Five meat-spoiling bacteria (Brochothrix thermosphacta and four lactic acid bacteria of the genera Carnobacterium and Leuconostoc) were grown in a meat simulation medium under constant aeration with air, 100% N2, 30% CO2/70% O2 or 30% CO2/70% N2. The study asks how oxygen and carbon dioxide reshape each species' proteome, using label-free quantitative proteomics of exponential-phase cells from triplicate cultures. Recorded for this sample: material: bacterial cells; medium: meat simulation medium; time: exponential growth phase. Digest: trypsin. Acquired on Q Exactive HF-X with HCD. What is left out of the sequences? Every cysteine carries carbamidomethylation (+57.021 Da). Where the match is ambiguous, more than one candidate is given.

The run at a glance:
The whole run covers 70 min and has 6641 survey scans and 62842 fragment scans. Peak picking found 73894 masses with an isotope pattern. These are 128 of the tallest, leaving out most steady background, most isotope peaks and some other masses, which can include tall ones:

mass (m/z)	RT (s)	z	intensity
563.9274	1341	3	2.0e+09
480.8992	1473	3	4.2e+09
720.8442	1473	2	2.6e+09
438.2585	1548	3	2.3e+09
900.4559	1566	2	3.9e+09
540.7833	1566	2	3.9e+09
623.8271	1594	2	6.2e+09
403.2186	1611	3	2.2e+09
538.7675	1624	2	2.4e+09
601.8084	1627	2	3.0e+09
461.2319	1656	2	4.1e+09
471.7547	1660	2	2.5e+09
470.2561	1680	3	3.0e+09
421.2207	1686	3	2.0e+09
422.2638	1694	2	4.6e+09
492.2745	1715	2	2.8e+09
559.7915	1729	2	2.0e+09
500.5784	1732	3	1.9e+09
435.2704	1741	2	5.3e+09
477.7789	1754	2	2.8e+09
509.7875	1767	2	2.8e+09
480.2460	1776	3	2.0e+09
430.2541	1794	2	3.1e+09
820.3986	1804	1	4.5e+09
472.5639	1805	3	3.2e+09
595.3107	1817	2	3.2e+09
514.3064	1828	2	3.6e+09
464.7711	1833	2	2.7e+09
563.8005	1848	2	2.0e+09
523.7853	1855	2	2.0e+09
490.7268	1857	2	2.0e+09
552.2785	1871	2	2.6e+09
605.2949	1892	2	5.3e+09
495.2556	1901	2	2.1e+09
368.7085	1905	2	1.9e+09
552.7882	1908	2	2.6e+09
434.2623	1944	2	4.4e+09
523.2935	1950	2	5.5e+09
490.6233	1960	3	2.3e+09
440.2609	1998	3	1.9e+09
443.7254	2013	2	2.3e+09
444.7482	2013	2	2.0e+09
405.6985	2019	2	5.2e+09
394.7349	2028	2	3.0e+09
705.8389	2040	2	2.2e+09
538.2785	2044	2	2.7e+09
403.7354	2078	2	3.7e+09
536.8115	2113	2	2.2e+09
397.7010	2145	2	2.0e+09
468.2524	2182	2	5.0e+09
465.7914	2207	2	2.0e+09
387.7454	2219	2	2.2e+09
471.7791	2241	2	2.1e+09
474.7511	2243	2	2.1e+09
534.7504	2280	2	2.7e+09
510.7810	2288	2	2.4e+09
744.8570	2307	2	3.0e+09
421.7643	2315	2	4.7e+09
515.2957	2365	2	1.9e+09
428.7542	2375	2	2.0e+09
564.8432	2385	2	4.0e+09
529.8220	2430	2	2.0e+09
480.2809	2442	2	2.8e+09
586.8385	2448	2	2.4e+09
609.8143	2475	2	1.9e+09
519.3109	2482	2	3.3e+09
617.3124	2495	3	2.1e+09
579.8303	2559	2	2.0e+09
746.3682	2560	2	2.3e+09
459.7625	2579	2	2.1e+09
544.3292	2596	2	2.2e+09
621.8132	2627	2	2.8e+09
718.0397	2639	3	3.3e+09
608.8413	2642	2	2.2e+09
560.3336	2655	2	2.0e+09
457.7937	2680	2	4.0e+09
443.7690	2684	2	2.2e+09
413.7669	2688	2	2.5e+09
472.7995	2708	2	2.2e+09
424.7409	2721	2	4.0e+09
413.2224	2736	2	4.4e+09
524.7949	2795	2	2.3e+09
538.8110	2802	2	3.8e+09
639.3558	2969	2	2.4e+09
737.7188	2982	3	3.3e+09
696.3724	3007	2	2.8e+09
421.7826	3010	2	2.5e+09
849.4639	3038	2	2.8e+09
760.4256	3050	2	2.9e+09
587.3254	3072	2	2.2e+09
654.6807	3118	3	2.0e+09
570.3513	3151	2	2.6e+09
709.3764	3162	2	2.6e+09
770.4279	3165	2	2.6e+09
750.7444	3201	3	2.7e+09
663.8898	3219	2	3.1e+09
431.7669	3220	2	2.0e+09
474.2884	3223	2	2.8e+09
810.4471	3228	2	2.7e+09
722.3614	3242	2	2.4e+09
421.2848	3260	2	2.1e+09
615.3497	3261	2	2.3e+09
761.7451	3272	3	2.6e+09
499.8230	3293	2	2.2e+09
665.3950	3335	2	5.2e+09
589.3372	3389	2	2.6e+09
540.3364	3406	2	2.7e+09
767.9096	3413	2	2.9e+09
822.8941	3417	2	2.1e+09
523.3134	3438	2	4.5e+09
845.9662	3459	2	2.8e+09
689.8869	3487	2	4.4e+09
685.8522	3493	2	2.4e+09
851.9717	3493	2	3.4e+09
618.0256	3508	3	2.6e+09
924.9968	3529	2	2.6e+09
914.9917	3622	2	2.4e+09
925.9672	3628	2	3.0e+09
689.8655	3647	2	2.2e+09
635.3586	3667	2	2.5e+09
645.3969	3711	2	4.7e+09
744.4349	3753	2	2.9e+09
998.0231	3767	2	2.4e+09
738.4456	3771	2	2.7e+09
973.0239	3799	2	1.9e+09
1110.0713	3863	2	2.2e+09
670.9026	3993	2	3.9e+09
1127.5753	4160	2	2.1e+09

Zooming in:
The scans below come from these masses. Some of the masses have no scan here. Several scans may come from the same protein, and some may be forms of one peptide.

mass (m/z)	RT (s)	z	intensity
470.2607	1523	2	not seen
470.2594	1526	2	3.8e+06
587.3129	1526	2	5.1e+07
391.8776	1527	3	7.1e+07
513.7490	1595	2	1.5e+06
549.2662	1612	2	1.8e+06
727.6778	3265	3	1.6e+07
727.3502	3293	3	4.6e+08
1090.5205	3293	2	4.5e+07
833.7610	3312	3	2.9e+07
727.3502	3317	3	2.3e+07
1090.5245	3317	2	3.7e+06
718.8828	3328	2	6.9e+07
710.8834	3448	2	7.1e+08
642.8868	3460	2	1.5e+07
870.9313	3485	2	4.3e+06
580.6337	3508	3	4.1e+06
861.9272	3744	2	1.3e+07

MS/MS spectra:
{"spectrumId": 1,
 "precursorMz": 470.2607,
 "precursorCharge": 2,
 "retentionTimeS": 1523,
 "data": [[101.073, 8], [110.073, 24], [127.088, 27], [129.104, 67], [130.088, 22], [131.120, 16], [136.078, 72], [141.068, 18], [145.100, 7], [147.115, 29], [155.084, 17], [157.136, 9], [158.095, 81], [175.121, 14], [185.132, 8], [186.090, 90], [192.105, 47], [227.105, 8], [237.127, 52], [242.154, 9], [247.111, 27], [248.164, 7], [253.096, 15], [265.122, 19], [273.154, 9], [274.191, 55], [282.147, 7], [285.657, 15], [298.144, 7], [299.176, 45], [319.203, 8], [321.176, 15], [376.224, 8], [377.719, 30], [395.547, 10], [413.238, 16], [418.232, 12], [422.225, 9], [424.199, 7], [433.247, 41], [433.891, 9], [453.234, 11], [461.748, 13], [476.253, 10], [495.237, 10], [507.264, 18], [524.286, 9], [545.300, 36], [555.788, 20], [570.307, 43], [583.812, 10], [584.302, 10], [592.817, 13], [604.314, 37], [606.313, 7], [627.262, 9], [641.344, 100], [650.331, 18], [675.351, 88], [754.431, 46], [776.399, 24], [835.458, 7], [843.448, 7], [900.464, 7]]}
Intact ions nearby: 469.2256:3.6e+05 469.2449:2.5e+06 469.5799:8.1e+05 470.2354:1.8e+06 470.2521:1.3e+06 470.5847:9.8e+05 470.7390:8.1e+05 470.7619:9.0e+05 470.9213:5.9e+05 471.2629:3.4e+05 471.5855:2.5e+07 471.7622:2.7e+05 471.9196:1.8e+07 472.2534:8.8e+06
Fragment ions:
- y1 +K, 147.12
- y4 +TGA, 376.22
- y5 +G, 433.25
- y6 +H, 570.31
- y6²⁺, 285.66
- y7 +A, 641.34
- y7²⁺, 321.18
- y8 +I, 754.43
- y8²⁺, 377.72
- y9²⁺ +A, 413.24
- b2 +NA, 186.09
- b3 +I, 299.18
- y1-H2O, 129.10
- y1-NH3, 130.09
- b3-NH3, 282.15
- a2, 158.10
- precursor-NH3²⁺, 461.75
- int AI-CO, 157.14
- int AI, 185.13
- imm. H, 110.07
Possible sequences:
- NAIAHGTGAK, very high, 99%
From: 2,3-bisphosphoglycerate-independent phosphoglycerate mutase (gpmI, A0AAW9K1F3)

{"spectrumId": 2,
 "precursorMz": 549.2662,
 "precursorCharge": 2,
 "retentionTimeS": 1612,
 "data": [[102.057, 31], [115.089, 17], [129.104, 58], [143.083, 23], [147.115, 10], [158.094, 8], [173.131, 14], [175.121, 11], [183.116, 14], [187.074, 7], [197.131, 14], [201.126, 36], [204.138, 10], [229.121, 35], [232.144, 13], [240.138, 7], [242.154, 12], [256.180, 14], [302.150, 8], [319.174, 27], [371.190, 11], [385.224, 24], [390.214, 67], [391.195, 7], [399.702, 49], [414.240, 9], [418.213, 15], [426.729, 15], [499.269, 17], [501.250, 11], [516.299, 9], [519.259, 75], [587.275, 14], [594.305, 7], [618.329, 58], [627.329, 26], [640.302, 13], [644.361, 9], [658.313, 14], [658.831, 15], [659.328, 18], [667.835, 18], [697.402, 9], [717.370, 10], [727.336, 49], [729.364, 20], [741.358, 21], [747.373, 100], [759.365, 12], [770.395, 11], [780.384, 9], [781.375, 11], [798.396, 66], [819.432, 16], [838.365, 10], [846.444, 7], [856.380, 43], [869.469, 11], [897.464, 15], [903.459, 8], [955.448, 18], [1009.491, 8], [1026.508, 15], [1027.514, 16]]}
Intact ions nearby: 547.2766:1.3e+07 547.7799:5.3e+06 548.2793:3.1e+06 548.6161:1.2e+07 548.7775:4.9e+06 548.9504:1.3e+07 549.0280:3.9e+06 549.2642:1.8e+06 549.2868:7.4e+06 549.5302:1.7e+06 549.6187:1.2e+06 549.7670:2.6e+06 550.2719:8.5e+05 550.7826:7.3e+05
Fragment ions:
- y1 +K, 147.12
- y2 +G, 204.14
- y6, 640.30
- y7 +S, 727.34
- y8 +E, 856.38
- y9 +V, 955.45
- b2 +AA, 143.08
- b3 +V, 242.15
- y1-H2O, 129.10
- y8-H2O, 838.37
- a2, 115.09
- imm. E, 102.06
Possible sequences:
- AAVESSYADGK, very high, 99%
From: 2,3-bisphosphoglycerate-independent phosphoglycerate mutase (gpmI, A0AAW9K1F3)
Apparently also in the isolation window: RVENQNGVEVEASGR (3+, m/z 548.62): y1 175.12, y2 232.14, b2 256.18, y3 319.17, b3 385.22, y4 390.21, b4 499.27, y5 519.26, y6 618.33, b5 627.33, y7 747.37, b7 798.40, y8 846.44, b8 897.46, b9 1026.51

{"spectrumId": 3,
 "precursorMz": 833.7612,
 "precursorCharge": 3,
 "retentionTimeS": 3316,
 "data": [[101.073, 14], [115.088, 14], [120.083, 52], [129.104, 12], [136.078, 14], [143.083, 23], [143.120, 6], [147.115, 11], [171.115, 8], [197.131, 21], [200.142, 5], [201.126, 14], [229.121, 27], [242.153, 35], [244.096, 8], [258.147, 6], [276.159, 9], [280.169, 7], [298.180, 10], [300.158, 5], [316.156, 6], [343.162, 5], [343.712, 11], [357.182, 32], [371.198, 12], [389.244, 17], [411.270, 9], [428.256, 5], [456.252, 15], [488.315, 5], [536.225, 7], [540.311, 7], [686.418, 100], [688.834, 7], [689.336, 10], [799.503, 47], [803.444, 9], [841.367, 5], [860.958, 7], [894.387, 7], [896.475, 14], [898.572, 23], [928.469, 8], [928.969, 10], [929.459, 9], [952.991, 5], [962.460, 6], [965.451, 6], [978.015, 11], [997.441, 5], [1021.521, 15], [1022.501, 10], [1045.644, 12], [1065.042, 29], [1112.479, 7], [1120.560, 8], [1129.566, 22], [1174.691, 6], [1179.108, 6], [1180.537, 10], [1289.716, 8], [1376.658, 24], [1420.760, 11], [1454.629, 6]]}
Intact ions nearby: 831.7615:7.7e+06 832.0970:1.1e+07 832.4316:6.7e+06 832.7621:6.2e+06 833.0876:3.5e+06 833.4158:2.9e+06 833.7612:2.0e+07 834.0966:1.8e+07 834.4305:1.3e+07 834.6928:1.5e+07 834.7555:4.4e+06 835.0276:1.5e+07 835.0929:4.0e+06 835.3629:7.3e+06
Compared with scan 2, the neutral mass is about 1401.74 Da heavier. The peaks in common include that scan's b2, b3 and y1.
Fragment ions:
- y1 +K, 147.12
- y2 +E, 276.16
- y3 +I, 389.24
- y4 +V, 488.32
- y6 +PT, 686.42
- y6²⁺, 343.71
- y7 +L, 799.50
- y8 +V, 898.57
- y9 +F, 1045.64
- y10 +E, 1174.69
- y11 +D, 1289.72
- y12 +M, 1420.76
- y14²⁺ +GK, 803.44
- y15²⁺ +D, 860.96
- y16²⁺ +A, 896.48
- y17²⁺ +Y, 978.02
- y18²⁺ +S, 1021.52
- y19²⁺ +S, 1065.04
- y20²⁺ +E, 1129.57
- y21²⁺ +V, 1179.11
- b2 +AA, 143.08
- b3 +V, 242.15
- b4 +E, 371.20
- b14, 1454.63
- y1-H2O, 129.10
- y2-H2O, 258.15
- y20-H2O²⁺, 1120.56
- a2, 115.09
- int AV-CO, 143.12
- int AV, 171.12
- int TV, 201.13
- int ADG, 244.10
- int PTV-H2O, 280.17
- int PTV, 298.18
- int AVE, 300.16
- int VES, 316.16
- int PTVIE, 540.31
- imm. F, 120.08
- imm. Y, 136.08
Possible sequences:
- AAVESSYADGKMDEFVLPTVIEK, very high, 99%
From: 2,3-bisphosphoglycerate-independent phosphoglycerate mutase (gpmI, A0AAW9K1F3)
Apparently also in the isolation window: LDQVITGM[Oxidation]TFPVSMSWGNHSFK (3+, m/z 833.41): b2 229.12, b3 357.18, b4 456.25, y8 962.46, y10 1180.54, y12 1376.66

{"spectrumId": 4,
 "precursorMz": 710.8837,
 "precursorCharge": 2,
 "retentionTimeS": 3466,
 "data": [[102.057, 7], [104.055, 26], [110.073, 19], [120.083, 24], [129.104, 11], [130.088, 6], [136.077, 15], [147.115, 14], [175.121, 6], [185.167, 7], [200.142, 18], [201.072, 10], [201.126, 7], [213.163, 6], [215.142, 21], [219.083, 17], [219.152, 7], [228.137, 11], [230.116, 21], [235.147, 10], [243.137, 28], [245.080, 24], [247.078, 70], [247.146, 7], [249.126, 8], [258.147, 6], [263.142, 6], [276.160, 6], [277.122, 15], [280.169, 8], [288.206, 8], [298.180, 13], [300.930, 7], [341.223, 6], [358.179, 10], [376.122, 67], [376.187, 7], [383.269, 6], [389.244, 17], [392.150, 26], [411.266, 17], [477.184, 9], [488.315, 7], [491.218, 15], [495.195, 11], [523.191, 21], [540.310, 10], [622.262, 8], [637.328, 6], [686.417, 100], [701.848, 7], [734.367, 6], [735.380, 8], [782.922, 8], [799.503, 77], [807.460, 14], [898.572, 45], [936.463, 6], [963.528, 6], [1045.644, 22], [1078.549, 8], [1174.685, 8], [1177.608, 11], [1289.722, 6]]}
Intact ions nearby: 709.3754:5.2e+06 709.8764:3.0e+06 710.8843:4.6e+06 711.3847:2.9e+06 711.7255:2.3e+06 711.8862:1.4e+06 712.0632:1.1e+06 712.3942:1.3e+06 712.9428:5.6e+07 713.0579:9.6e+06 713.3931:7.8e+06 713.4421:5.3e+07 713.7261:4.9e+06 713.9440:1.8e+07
Relative to scan 3, this peptide measures about 1078.51 Da lighter. Shared peaks include that scan's y3, y4, y6, y7, y8, y9, y10 and y11. Moved by the same mass: scan 3's b14 to 376.12 (b3 here).
Fragment ions:
- y1 +K, 147.12
- y2 +E, 276.16
- y3 +I, 389.24
- y4 +V, 488.32
- y6 +PT, 686.42
- y7 +L, 799.50
- y8 +V, 898.57
- y9 +F, 1045.64
- y10 +E, 1174.69
- y11 +D, 1289.72
- b2 +MD, 247.08
- b3 +E, 376.12
- b4 +F, 523.19
- b5 +V, 622.26
- y1-H2O, 129.10
- y1-NH3, 130.09
- y2-H2O, 258.15
- a2, 219.08
- a4, 495.20
- int VL-CO, 185.17
- int TV, 201.13
- int VL, 213.16
- int IE-CO, 215.14
- int FV-CO, 219.15
- int IE, 243.14
- int DE, 245.08
- int FV, 247.15
- int EF-CO, 249.13
- int EF, 277.12
- int PTV-H2O, 280.17
- int PTV, 298.18
- int DEF, 392.15
- int VLPT, 411.27
- int DEFV, 491.22
- int PTVIE, 540.31
- imm. E, 102.06
- imm. M, 104.06
- imm. F, 120.08
Possible sequences:
- MDEFVLPTVIEK, very high, 99%
From: 2,3-bisphosphoglycerate-independent phosphoglycerate mutase (gpmI, A0AAW9K1F3)

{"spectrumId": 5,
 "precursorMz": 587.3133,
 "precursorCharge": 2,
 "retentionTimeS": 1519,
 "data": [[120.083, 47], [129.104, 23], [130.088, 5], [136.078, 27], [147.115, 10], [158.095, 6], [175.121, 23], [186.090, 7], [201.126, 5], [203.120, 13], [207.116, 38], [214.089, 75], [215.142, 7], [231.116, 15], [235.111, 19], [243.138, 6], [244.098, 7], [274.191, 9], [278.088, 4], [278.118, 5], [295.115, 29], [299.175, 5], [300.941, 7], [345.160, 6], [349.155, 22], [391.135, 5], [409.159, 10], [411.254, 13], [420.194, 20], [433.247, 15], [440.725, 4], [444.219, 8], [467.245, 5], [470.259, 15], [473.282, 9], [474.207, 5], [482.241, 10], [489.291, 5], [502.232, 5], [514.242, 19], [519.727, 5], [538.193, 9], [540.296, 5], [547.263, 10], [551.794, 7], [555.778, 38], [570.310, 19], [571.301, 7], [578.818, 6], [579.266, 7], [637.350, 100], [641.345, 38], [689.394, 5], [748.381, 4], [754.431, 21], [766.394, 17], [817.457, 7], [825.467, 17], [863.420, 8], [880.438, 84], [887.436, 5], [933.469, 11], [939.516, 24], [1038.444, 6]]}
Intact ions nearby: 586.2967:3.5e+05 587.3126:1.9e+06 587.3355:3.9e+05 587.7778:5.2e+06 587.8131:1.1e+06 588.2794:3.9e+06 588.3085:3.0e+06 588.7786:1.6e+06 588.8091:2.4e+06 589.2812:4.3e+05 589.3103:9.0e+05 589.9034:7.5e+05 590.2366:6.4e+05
Against scan 1, the neutral mass is about 234.11 Da heavier. Recurring here: scan 1's y1, y5, y6, y7 and y8. Moved by the same mass: scan 1's b2 to 420.19 (b4 here).
Fragment ions:
- y1 +K, 147.12
- y5, 433.25
- y6 +H, 570.31
- y7 +A, 641.35
- y8 +I, 754.43
- y9 +A, 825.47
- y10 +N, 939.52
- y10²⁺, 470.26
- y11²⁺ +Y, 551.79
- b2 +AY, 235.11
- b3 +N, 349.16
- b4 +A, 420.19
- y1-H2O, 129.10
- y1-NH3, 130.09
- y2-NH3, 201.13
- a2, 207.12
- int NAI, 299.18
- imm. Y, 136.08
Possible sequences:
- AYNAIAHGTGAK, very high, 99%
From: 2,3-bisphosphoglycerate-independent phosphoglycerate mutase (gpmI, A0AAW9K1F3)

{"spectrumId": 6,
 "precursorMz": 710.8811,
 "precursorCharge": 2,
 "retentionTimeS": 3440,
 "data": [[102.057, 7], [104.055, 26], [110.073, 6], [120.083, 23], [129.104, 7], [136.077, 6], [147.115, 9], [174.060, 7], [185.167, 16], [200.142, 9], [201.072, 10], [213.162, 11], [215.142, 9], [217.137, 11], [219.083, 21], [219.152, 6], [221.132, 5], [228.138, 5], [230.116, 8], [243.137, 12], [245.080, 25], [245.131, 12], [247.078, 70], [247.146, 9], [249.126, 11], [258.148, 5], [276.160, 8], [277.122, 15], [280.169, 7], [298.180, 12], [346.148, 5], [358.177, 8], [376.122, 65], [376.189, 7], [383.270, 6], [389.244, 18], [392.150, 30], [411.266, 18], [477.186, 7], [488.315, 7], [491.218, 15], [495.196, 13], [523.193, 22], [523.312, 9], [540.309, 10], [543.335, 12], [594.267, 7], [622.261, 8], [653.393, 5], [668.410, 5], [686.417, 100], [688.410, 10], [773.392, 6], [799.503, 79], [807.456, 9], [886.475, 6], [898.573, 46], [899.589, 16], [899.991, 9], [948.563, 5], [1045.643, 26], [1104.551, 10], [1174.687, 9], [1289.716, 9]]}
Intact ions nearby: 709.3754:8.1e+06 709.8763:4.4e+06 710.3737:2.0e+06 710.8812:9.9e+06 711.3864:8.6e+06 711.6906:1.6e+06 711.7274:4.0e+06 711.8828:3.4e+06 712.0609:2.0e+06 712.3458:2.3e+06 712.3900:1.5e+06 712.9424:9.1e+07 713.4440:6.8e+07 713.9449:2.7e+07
Same precursor as scan 4 and at about the same time. Shared peaks include that scan's y3, y4, y6, y7, y8, y9, y10 and y11.
Fragment ions:
- y1 +K, 147.12
- y2 +E, 276.16
- y3 +I, 389.24
- y4 +V, 488.32
- y6 +PT, 686.42
- y7 +L, 799.50
- y8 +V, 898.57
- y9 +F, 1045.64
- y10 +E, 1174.69
- y11 +D, 1289.72
- b2 +MD, 247.08
- b3 +E, 376.12
- b4 +F, 523.19
- b5 +V, 622.26
- y1-H2O, 129.10
- y2-H2O, 258.15
- y6-H2O, 668.41
- a2, 219.08
- a4, 495.20
- a5, 594.27
- int VL-CO, 185.17
- int VL, 213.16
- int IE-CO, 215.14
- int FV-CO, 219.15
- int IE, 243.14
- int DE, 245.08
- int FV, 247.15
- int EF-CO, 249.13
- int EF, 277.12
- int PTV-H2O, 280.17
- int PTV, 298.18
- int EFV, 376.19
- int DEF, 392.15
- int VLPT, 411.27
- int DEFV, 491.22
- int PTVIE, 540.31
- imm. E, 102.06
- imm. M, 104.06
- imm. F, 120.08
Possible sequences:
- MDEFVLPTVIEK, very high, 99%
From: 2,3-bisphosphoglycerate-independent phosphoglycerate mutase (gpmI, A0AAW9K1F3)
Apparently also in the isolation window: GFISMLDDPASIR (2+, m/z 711.37): y5 543.34, y7 773.39, y8 886.48, y10 1104.55

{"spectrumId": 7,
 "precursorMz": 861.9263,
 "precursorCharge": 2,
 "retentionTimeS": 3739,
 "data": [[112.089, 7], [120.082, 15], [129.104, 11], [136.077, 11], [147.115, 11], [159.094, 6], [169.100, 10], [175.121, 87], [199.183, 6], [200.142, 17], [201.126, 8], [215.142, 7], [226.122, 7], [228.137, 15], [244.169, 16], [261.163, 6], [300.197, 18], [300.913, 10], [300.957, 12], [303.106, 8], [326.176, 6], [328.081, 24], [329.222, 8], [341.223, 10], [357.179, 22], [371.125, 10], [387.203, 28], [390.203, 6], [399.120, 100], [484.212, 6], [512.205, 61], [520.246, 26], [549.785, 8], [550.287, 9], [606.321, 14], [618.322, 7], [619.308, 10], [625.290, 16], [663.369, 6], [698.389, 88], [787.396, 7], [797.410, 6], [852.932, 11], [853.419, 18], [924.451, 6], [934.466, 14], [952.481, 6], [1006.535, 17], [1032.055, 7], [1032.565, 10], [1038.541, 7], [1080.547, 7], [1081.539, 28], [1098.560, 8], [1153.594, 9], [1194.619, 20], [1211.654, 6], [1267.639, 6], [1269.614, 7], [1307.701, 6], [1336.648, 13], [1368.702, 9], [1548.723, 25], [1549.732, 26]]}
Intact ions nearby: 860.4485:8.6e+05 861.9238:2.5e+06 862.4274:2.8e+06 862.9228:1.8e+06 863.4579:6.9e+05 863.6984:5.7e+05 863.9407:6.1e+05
Fragment ions:
- y1 +R, 175.12
- y3 +PD, 387.20
- y8, 1098.56
- y8²⁺, 549.79
- y9 +I, 1211.65
- y9²⁺, 606.32
- y11²⁺ +AI, 698.39
- b3 +DN[Ammonia-loss]D, 328.08
- b4 +A, 399.12
- b5 +I, 512.21
- b6 +I, 625.29
- b11, 1336.65
- b13 +PD, 1548.72
- y6-NH3, 787.40
- y7-NH3, 934.47
- y8-H2O, 1080.55
- y8-NH3, 1081.54
- y9-NH3, 1194.62
- y10-NH3, 1307.70
- a4, 371.13
- a5, 484.21
- precursor-NH3²⁺, 853.42
- int IF, 261.16
- imm. R-NH3, 112.09
- imm. F, 120.08
- y8²⁺ 13C, 550.29
- b13 13C, 1549.73
Possible sequences:
- DN[Ammonia-loss]DAIIFFNFRPDR, low, 40%
- another sequence or form, low, 60%
From: 2,3-bisphosphoglycerate-independent phosphoglycerate mutase (gpmI, A0AAW9K1F3), if the peptide is right

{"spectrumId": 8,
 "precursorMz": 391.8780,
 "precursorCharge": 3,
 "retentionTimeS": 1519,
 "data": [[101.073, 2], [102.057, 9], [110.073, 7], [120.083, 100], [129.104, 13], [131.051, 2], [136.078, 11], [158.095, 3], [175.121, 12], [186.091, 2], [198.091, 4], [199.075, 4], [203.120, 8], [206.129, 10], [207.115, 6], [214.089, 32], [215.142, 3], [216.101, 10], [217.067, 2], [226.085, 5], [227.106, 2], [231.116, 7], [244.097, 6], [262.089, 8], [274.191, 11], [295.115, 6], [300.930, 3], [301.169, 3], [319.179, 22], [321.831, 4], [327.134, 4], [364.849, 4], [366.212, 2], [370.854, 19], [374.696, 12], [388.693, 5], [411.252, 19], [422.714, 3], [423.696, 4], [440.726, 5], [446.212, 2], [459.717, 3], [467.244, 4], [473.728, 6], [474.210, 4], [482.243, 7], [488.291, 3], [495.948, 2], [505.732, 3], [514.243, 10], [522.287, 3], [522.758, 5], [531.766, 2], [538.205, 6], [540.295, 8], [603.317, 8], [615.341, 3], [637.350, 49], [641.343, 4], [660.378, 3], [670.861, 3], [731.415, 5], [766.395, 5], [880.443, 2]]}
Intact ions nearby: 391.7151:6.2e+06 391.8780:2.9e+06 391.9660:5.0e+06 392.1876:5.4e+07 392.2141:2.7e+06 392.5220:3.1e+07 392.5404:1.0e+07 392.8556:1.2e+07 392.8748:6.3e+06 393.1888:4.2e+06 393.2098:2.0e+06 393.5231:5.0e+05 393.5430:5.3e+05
Fragment ions:
- y7, 641.34
- b11²⁺, 514.24
- b11-NH3²⁺, 505.73
- a2, 207.12
- imm. H, 110.07
- imm. Y, 136.08
Possible sequences:
- AYNAIAHGTGAK, low, 60%
- another sequence or form, low, 40%
From: 2,3-bisphosphoglycerate-independent phosphoglycerate mutase (gpmI, A0AAW9K1F3), if the peptide is right

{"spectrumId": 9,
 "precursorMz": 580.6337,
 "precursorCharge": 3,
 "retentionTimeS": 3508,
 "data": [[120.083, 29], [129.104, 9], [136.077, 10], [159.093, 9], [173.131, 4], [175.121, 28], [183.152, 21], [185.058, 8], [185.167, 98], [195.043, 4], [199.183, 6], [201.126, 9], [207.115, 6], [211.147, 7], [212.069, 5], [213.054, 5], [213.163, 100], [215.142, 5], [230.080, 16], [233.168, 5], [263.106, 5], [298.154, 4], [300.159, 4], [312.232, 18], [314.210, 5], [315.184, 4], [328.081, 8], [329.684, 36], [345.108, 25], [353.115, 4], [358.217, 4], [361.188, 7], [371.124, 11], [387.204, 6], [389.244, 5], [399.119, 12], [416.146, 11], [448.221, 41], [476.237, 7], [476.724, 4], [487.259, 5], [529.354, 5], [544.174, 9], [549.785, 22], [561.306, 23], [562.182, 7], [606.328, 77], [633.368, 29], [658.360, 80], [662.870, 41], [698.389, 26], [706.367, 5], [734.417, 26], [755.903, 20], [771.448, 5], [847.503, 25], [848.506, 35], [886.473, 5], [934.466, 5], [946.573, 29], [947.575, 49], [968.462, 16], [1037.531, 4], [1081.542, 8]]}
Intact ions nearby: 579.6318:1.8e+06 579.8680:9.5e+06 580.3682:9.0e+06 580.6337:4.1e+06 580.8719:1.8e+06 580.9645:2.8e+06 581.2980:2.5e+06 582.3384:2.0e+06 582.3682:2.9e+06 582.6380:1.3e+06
Fragment ions:
- y1 +R, 175.12
- y3 +PD, 387.20
- y8²⁺, 549.79
- y9²⁺ +I, 606.33
- y10²⁺ +I, 662.87
- y11²⁺ +A, 698.39
- y12²⁺ +D, 755.90
- b2 +DN, 230.08
- b3 +D, 345.11
- b4 +A, 416.15
- y7-NH3, 934.47
- y8-NH3, 1081.54
- b2-H2O, 212.07
- b2-NH3, 213.05
- b3-NH3, 328.08
- b4-NH3, 399.12
- int DAI, 300.16
- imm. F, 120.08
Possible sequences:
- DNDAIIFFNFRPDR, high, 90%
From: 2,3-bisphosphoglycerate-independent phosphoglycerate mutase (gpmI, A0AAW9K1F3)
Apparently also in the isolation window: WKYDLFDLPISGER (3+, m/z 580.31): b2 315.18, y3 361.19, y4 448.22, y5 561.31, y6 658.36, b5 706.37, y7 771.45, y8 886.47, b7 968.46

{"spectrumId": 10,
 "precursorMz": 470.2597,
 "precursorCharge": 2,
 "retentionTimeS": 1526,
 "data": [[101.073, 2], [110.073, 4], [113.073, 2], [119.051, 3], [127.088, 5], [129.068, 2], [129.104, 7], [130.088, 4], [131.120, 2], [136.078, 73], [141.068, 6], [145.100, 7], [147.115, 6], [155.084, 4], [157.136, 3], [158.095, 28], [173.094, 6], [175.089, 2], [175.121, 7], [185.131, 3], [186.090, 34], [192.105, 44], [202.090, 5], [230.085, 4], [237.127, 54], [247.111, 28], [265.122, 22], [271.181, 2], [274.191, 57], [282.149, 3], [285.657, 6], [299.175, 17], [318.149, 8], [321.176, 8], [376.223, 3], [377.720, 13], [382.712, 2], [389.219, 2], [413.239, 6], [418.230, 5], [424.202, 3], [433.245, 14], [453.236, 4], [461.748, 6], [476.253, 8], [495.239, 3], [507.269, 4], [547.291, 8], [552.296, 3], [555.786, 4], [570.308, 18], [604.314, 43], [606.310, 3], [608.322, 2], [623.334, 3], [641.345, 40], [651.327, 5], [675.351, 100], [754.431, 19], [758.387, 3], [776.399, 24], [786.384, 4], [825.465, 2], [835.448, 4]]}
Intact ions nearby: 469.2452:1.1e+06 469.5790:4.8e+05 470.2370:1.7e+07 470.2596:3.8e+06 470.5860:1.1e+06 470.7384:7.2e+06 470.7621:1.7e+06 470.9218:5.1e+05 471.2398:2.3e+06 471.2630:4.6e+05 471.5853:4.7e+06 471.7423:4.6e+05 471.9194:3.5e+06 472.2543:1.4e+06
Same precursor as scan 1 and at about the same time. The peaks in common include that scan's y5, y6, y6²⁺, y7, y7²⁺, y8, y8²⁺ and y9²⁺.
Fragment ions:
- y1 +K, 147.12
- y4 +TGA, 376.22
- y5 +G, 433.25
- y6 +H, 570.31
- y6²⁺, 285.66
- y7 +A, 641.35
- y7²⁺, 321.18
- y8 +I, 754.43
- y8²⁺, 377.72
- y9 +A, 825.47
- y9²⁺, 413.24
- b2 +NA, 186.09
- b3 +I, 299.18
- b5 +AH, 507.27
- y1-H2O, 129.10
- y1-NH3, 130.09
- y6-H2O, 552.30
- y7-H2O, 623.33
- b3-NH3, 282.15
- a2, 158.10
- a3, 271.18
- precursor-NH3²⁺, 461.75
- imm. H, 110.07
Possible sequences:
- NAIAHGTGAK, very high, 99%
From: 2,3-bisphosphoglycerate-independent phosphoglycerate mutase (gpmI, A0AAW9K1F3)

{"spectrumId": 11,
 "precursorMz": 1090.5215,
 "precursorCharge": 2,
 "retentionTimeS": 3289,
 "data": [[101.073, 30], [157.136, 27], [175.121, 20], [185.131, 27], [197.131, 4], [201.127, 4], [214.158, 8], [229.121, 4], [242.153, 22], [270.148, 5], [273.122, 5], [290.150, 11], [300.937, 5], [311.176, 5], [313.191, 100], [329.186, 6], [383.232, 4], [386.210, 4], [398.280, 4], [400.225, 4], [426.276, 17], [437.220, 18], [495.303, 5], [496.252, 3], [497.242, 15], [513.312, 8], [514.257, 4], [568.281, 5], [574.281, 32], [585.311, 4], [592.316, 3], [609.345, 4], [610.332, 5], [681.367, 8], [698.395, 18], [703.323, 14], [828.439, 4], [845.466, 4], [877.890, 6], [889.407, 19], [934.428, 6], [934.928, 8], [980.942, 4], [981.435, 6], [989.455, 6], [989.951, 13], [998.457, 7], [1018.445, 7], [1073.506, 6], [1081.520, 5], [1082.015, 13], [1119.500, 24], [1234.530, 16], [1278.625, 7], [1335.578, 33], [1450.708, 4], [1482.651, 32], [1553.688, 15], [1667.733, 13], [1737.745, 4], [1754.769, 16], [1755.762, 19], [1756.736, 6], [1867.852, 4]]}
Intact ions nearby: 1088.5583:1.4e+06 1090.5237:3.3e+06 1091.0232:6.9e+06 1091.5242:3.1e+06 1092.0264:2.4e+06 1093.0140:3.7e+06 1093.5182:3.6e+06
Fragment ions:
- y1 +R, 175.12
- y2 +D, 290.15
- y3 +F, 437.22
- y4 +H, 574.28
- y5 +E, 703.32
- y6 +W, 889.41
- y7 +E, 1018.45
- y8 +T, 1119.50
- y9 +D, 1234.53
- y10 +T, 1335.58
- y11 +F, 1482.65
- y12 +A, 1553.69
- y13 +N, 1667.73
- y14 +S, 1754.77
- y14²⁺, 877.89
- y15 +L, 1867.85
- y15²⁺, 934.43
- y16²⁺ +Q, 998.46
- b2 +AI, 185.13
- b3 +Q, 313.19
- b4 +L, 426.28
- b5 +S, 513.31
- b7 +NA, 698.40
- b8 +F, 845.47
- y2-NH3, 273.12
- y14-NH3, 1737.75
- y16-H2O²⁺, 989.46
- y16-NH3²⁺, 989.95
- b5-H2O, 495.30
- b6-H2O, 609.35
- b6-NH3, 610.33
- b7-NH3, 681.37
- b8-NH3, 828.44
- a2, 157.14
- a4, 398.28
- precursor-H2O²⁺, 1081.52
- precursor-NH3²⁺, 1082.02
- int LS, 201.13
- int IQ-CO, 214.16
- int IQ, 242.15
- int QLS-H2O, 311.18
- int QLS, 329.19
- int LSNA, 386.21
- imm. Q, 101.07
- y15²⁺ 13C, 934.93
- y14 13C, 1755.76
Possible sequences:
- AIQLSNAFTDTEWEHFDR, very high, 99%
From: 2,3-bisphosphoglycerate-independent phosphoglycerate mutase (gpmI, A0AAW9K1F3)

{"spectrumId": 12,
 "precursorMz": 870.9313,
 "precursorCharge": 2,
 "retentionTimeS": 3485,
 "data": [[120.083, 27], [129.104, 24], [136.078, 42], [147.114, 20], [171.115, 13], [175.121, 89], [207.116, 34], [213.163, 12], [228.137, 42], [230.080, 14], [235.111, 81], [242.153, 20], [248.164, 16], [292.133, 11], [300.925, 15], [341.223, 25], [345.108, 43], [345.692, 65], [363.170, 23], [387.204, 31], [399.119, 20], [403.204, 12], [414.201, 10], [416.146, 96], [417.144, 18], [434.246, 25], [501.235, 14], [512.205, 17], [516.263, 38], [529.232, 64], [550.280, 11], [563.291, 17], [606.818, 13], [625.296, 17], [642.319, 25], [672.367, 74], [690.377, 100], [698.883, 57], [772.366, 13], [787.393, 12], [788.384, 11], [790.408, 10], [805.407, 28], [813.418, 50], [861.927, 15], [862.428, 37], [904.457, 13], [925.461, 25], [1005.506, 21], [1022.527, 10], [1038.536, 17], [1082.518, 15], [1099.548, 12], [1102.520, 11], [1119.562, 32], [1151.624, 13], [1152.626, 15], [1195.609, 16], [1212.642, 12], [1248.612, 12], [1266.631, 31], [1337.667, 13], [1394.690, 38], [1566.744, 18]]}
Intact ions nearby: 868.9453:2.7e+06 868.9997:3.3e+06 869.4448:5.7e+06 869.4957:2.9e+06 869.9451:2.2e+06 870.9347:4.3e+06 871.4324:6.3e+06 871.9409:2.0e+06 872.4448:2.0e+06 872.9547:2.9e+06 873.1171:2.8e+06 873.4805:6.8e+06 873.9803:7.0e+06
Against scan 9, the neutral mass is about 0.97 Da heavier. Shared peaks include scan 9's b2, b3, b4, y1 and y3. Shifted by that mass, divided by the ion's charge: scan 9's y8²⁺ to 550.28, y9²⁺ to 606.82, y11²⁺ to 698.88.
Fragment ions:
- y1 +R, 175.12
- y3 +PD, 387.20
- y5 +FR, 690.38
- y6 +N[Deamidated], 805.41
- y8 +FF, 1099.55
- y8²⁺, 550.28
- y9 +I, 1212.64
- y9²⁺, 606.82
- y11²⁺ +AI, 698.88
- y13²⁺ +ND, 813.42
- b2 +DN, 230.08
- b3 +D, 345.11
- b4 +A, 416.15
- b5 +I, 529.23
- b6 +I, 642.32
- b13, 1566.74
- y5-H2O, 672.37
- y6-H2O, 787.39
- y6-NH3, 788.38
- y8-NH3, 1082.52
- y9-NH3, 1195.61
- b4-NH3, 399.12
- b5-NH3, 512.21
- b6-NH3, 625.30
- b7-NH3, 772.37
- a5, 501.24
- precursor-H2O²⁺, 861.93
- int NDAI, 414.20
- int N[Deamidated]FRP, 516.26
- imm. F, 120.08
Possible sequences:
- DNDAIIFFN[Deamidated]FRPDR, very high, 99%
From: 2,3-bisphosphoglycerate-independent phosphoglycerate mutase (gpmI, A0AAW9K1F3)

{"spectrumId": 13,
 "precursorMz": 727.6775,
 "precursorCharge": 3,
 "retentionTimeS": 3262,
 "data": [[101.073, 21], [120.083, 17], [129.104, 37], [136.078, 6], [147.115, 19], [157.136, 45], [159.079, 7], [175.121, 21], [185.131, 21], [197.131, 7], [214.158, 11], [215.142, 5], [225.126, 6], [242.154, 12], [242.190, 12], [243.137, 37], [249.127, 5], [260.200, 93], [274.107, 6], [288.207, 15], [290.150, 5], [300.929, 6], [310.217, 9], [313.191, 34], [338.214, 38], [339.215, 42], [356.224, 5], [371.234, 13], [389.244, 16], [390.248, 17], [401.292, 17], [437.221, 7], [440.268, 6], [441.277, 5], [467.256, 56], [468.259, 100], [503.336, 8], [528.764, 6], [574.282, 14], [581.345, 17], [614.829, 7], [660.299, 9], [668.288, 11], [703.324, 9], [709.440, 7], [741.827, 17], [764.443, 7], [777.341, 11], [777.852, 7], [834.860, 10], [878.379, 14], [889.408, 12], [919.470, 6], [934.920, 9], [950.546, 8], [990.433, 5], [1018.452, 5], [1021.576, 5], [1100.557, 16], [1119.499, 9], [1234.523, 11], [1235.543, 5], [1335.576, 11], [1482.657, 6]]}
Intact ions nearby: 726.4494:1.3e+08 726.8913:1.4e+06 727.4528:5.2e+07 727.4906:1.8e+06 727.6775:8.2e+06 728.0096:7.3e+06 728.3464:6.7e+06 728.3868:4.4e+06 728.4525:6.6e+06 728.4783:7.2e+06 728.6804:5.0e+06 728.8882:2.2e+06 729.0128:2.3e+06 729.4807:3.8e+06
Compared with scan 11, the neutral mass is about 0.98 Da heavier. Recurring here: that scan's y4, y5, y6, y7, y8, y9, y10 and y11. Shifted by that mass, divided by the ion's charge: scan 11's y14²⁺ to 878.38, y15²⁺ to 934.92.
Fragment ions:
- y1 +R, 175.12
- y2 +D, 290.15
- y3 +F, 437.22
- y4 +H, 574.28
- y5 +E, 703.32
- y6 +W, 889.41
- y7 +E, 1018.45
- y8 +T, 1119.50
- y9 +D, 1234.52
- y10 +T, 1335.58
- y10²⁺, 668.29
- y11 +F, 1482.66
- y11²⁺, 741.83
- y12²⁺ +A, 777.34
- y13²⁺ +N[Deamidated], 834.86
- y14²⁺ +S, 878.38
- y15²⁺ +L, 934.92
- b2 +AI, 185.13
- b3 +Q, 313.19
- y16-NH3²⁺, 990.43
- a2, 157.14
- int SN[Deamidated]A, 274.11
- imm. Q, 101.07
- imm. F, 120.08
Possible sequences:
- AIQLSN[Deamidated]AFTDTEWEHFDR, very high, 98%
From: 2,3-bisphosphoglycerate-independent phosphoglycerate mutase (gpmI, A0AAW9K1F3)

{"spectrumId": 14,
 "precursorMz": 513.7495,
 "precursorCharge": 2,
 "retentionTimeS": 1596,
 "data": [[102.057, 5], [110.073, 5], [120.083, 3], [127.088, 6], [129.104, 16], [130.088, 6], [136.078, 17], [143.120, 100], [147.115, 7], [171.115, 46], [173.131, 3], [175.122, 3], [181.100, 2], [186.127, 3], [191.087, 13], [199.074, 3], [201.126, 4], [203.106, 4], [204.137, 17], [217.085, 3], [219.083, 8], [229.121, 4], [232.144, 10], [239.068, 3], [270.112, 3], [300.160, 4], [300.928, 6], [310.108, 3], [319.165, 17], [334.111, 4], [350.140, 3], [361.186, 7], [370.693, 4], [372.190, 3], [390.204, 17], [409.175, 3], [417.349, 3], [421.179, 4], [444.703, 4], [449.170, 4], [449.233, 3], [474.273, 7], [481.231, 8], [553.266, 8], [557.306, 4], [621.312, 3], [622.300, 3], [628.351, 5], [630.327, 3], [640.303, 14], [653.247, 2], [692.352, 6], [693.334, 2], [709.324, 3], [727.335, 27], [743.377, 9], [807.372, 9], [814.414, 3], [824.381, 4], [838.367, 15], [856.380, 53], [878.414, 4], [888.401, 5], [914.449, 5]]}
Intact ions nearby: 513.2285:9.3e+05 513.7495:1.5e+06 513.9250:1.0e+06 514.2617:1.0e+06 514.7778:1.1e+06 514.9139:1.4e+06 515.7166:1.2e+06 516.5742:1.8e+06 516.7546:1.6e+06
Relative to scan 2, the neutral mass is about 71.03 Da lighter. Shared peaks include scan 2's y1, y2, y6, y7 and y8. Shifted by that mass: that scan's b3 to 171.12 (b2 here).
Fragment ions:
- y1 +K, 147.12
- y2 +G, 204.14
- y3 +D, 319.17
- y4 +A, 390.20
- y5 +Y, 553.27
- y6 +S, 640.30
- y7 +S, 727.34
- y8 +E, 856.38
- b2 +AV, 171.12
- b3 +E, 300.16
- y1-H2O, 129.10
- y1-NH3, 130.09
- y2-H2O, 186.13
- y4-H2O, 372.19
- y7-H2O, 709.32
- y8-H2O, 838.37
- a2, 143.12
- int ES-H2O, 199.07
- int VE-CO, 201.13
- int ES, 217.09
- int VE, 229.12
- int YAD, 350.14
- int SSYA, 409.18
- imm. E, 102.06
- imm. Y, 136.08
Possible sequences:
- AVESSYADGK, very high, 99%
From: 2,3-bisphosphoglycerate-independent phosphoglycerate mutase (gpmI, A0AAW9K1F3)

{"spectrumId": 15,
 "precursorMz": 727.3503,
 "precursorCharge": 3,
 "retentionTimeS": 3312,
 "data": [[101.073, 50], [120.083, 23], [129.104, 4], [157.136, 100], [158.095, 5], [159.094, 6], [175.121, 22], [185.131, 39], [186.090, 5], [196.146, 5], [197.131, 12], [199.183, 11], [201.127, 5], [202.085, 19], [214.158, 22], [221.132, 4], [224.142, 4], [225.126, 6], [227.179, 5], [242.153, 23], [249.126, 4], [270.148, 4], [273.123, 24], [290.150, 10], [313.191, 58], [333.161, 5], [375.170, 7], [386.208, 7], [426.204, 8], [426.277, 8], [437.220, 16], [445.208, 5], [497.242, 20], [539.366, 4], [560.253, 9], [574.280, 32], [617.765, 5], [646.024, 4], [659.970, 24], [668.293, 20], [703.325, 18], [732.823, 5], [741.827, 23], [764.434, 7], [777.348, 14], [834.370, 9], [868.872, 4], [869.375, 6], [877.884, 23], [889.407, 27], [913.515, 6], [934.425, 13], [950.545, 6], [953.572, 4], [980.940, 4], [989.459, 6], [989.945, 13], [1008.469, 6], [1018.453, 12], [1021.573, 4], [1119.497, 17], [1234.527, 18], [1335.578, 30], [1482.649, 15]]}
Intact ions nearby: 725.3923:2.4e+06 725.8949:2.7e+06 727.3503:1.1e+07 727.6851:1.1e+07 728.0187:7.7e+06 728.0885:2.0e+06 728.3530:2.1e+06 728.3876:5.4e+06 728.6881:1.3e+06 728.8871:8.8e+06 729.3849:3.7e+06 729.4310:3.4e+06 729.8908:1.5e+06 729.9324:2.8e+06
Same neutral mass as scan 11, at another charge and at about the same time. The peaks in common include that scan's y6, y7, y8, y9, y10, y11, y14²⁺ and y15²⁺.
Fragment ions:
- y1 +R, 175.12
- y2 +D, 290.15
- y3 +F, 437.22
- y4 +H, 574.28
- y5 +E, 703.33
- y6 +W, 889.41
- y6²⁺, 445.21
- y7 +E, 1018.45
- y8 +T, 1119.50
- y8²⁺, 560.25
- y9 +D, 1234.53
- y9²⁺, 617.77
- y10 +T, 1335.58
- y10²⁺, 668.29
- y11 +F, 1482.65
- y11²⁺, 741.83
- y12²⁺ +A, 777.35
- y13²⁺ +N, 834.37
- y14²⁺ +S, 877.88
- y15²⁺ +L, 934.43
- b2 +AI, 185.13
- b3 +Q, 313.19
- b4 +L, 426.28
- y1-NH3, 158.10
- y2-NH3, 273.12
- y11-H2O²⁺, 732.82
- y14-H2O²⁺, 868.87
- y14-NH3²⁺, 869.38
- y16-H2O²⁺, 989.46
- y16-NH3²⁺, 989.95
- a2, 157.14
- int NA, 186.09
- int LS, 201.13
- int SN, 202.09
- int IQ-CO, 214.16
- int FT-CO, 221.13
- int IQ, 242.15
- int FT, 249.13
- int NAF, 333.16
- int LSNA, 386.21
- imm. Q, 101.07
- imm. F, 120.08
- imm. W, 159.09
Possible sequences:
- AIQLSNAFTDTEWEHFDR, very high, 99%
From: 2,3-bisphosphoglycerate-independent phosphoglycerate mutase (gpmI, A0AAW9K1F3)

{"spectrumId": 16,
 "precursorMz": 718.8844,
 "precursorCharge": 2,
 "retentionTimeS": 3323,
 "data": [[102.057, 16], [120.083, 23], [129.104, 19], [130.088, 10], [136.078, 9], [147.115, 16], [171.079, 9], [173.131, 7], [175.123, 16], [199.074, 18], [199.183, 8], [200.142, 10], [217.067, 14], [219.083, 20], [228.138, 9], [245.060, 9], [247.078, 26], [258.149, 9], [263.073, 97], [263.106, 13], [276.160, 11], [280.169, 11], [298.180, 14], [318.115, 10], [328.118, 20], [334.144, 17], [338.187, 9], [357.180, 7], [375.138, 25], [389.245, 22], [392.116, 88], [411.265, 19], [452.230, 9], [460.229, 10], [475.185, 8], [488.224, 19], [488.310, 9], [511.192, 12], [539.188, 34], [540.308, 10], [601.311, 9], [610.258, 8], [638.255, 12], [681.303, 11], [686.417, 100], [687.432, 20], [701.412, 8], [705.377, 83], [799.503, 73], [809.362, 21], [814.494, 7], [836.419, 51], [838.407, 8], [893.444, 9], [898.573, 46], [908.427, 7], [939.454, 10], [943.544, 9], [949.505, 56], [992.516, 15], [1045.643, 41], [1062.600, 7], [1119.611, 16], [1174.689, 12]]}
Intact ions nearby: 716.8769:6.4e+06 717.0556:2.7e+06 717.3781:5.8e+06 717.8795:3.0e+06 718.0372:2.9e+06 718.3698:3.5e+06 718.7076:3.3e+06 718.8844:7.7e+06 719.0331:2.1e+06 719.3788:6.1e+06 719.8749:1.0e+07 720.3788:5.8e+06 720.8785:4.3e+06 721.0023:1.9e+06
Relative to scan 4, the neutral mass is about 16.00 Da heavier. The peaks in common include scan 4's y2, y3, y4, y6, y7, y8, y9 and y10. Shifted by that mass: that scan's b2 to 263.07, b3 to 392.12, b4 to 539.19, b5 to 638.26.
Fragment ions:
- y1 +K, 147.12
- y2 +E, 276.16
- y3 +I, 389.25
- y4 +V, 488.31
- y6 +PT, 686.42
- y7 +L, 799.50
- y8 +V, 898.57
- y9 +F, 1045.64
- y10 +E, 1174.69
- b2 +M[Oxidation]D, 263.07
- b3 +E, 392.12
- b4 +F, 539.19
- b5 +V, 638.26
- y1-H2O, 129.10
- y1-NH3, 130.09
- y2-H2O, 258.15
- b2-CH4SO, 199.07
- b2-H2O, 245.06
- b3-CH4SO, 328.12
- b4-CH4SO, 475.19
- a4, 511.19
- a5, 610.26
- int PTV-H2O, 280.17
- int PTV, 298.18
- int VLPT, 411.27
- int PTVIE, 540.31
- imm. E, 102.06
- imm. F, 120.08
Possible sequences:
- M[Oxidation]DEFVLPTVIEK, very high, 99%
From: 2,3-bisphosphoglycerate-independent phosphoglycerate mutase (gpmI, A0AAW9K1F3)
Apparently also in the isolation window: KPYVVNIEEATVQNDNYR (3+, m/z 718.04): y1 175.12, y2 338.19, y3 452.23, y5 681.30, b6 701.41, y6 809.36, b7 814.49, b8 943.54

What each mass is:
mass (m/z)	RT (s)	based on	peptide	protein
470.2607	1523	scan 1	NAIAHGTGAK	gpmI
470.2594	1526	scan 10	NAIAHGTGAK	gpmI
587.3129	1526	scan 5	AYNAIAHGTGAK	gpmI
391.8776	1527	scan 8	AYNAIAHGTGAK (uncertain)	gpmI, if the peptide is right
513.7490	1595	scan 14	AVESSYADGK	gpmI
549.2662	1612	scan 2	AAVESSYADGK	gpmI
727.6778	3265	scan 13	AIQLSN[Deamidated]AFTDTEWEHFDR	gpmI
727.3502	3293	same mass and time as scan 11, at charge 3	AIQLSNAFTDTEWEHFDR	gpmI
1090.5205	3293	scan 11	AIQLSNAFTDTEWEHFDR	gpmI
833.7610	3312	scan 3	AAVESSYADGKMDEFVLPTVIEK	gpmI
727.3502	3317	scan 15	AIQLSNAFTDTEWEHFDR	gpmI
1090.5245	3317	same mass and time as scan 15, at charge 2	AIQLSNAFTDTEWEHFDR	gpmI
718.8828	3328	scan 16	M[Oxidation]DEFVLPTVIEK	gpmI
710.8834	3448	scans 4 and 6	MDEFVLPTVIEK	gpmI
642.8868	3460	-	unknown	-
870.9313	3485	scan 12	DNDAIIFFN[Deamidated]FRPDR	gpmI
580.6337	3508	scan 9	DNDAIIFFNFRPDR	gpmI
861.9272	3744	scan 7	DN[Ammonia-loss]DAIIFFNFRPDR (only a guess)	gpmI, if the peptide is right

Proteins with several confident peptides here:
- Scans 1, 2, 3, 4, 5, 6, 9, 10, 11, 12, 13, 14, 15 and 16: 8 peptides of 2,3-bisphosphoglycerate-independent phosphoglycerate mutase (gpmI, A0AAW9K1F3). These scans cover residues 201-212, 218-240 and 250-281 of its 509 residues. Scans 7 and 8 may belong here too.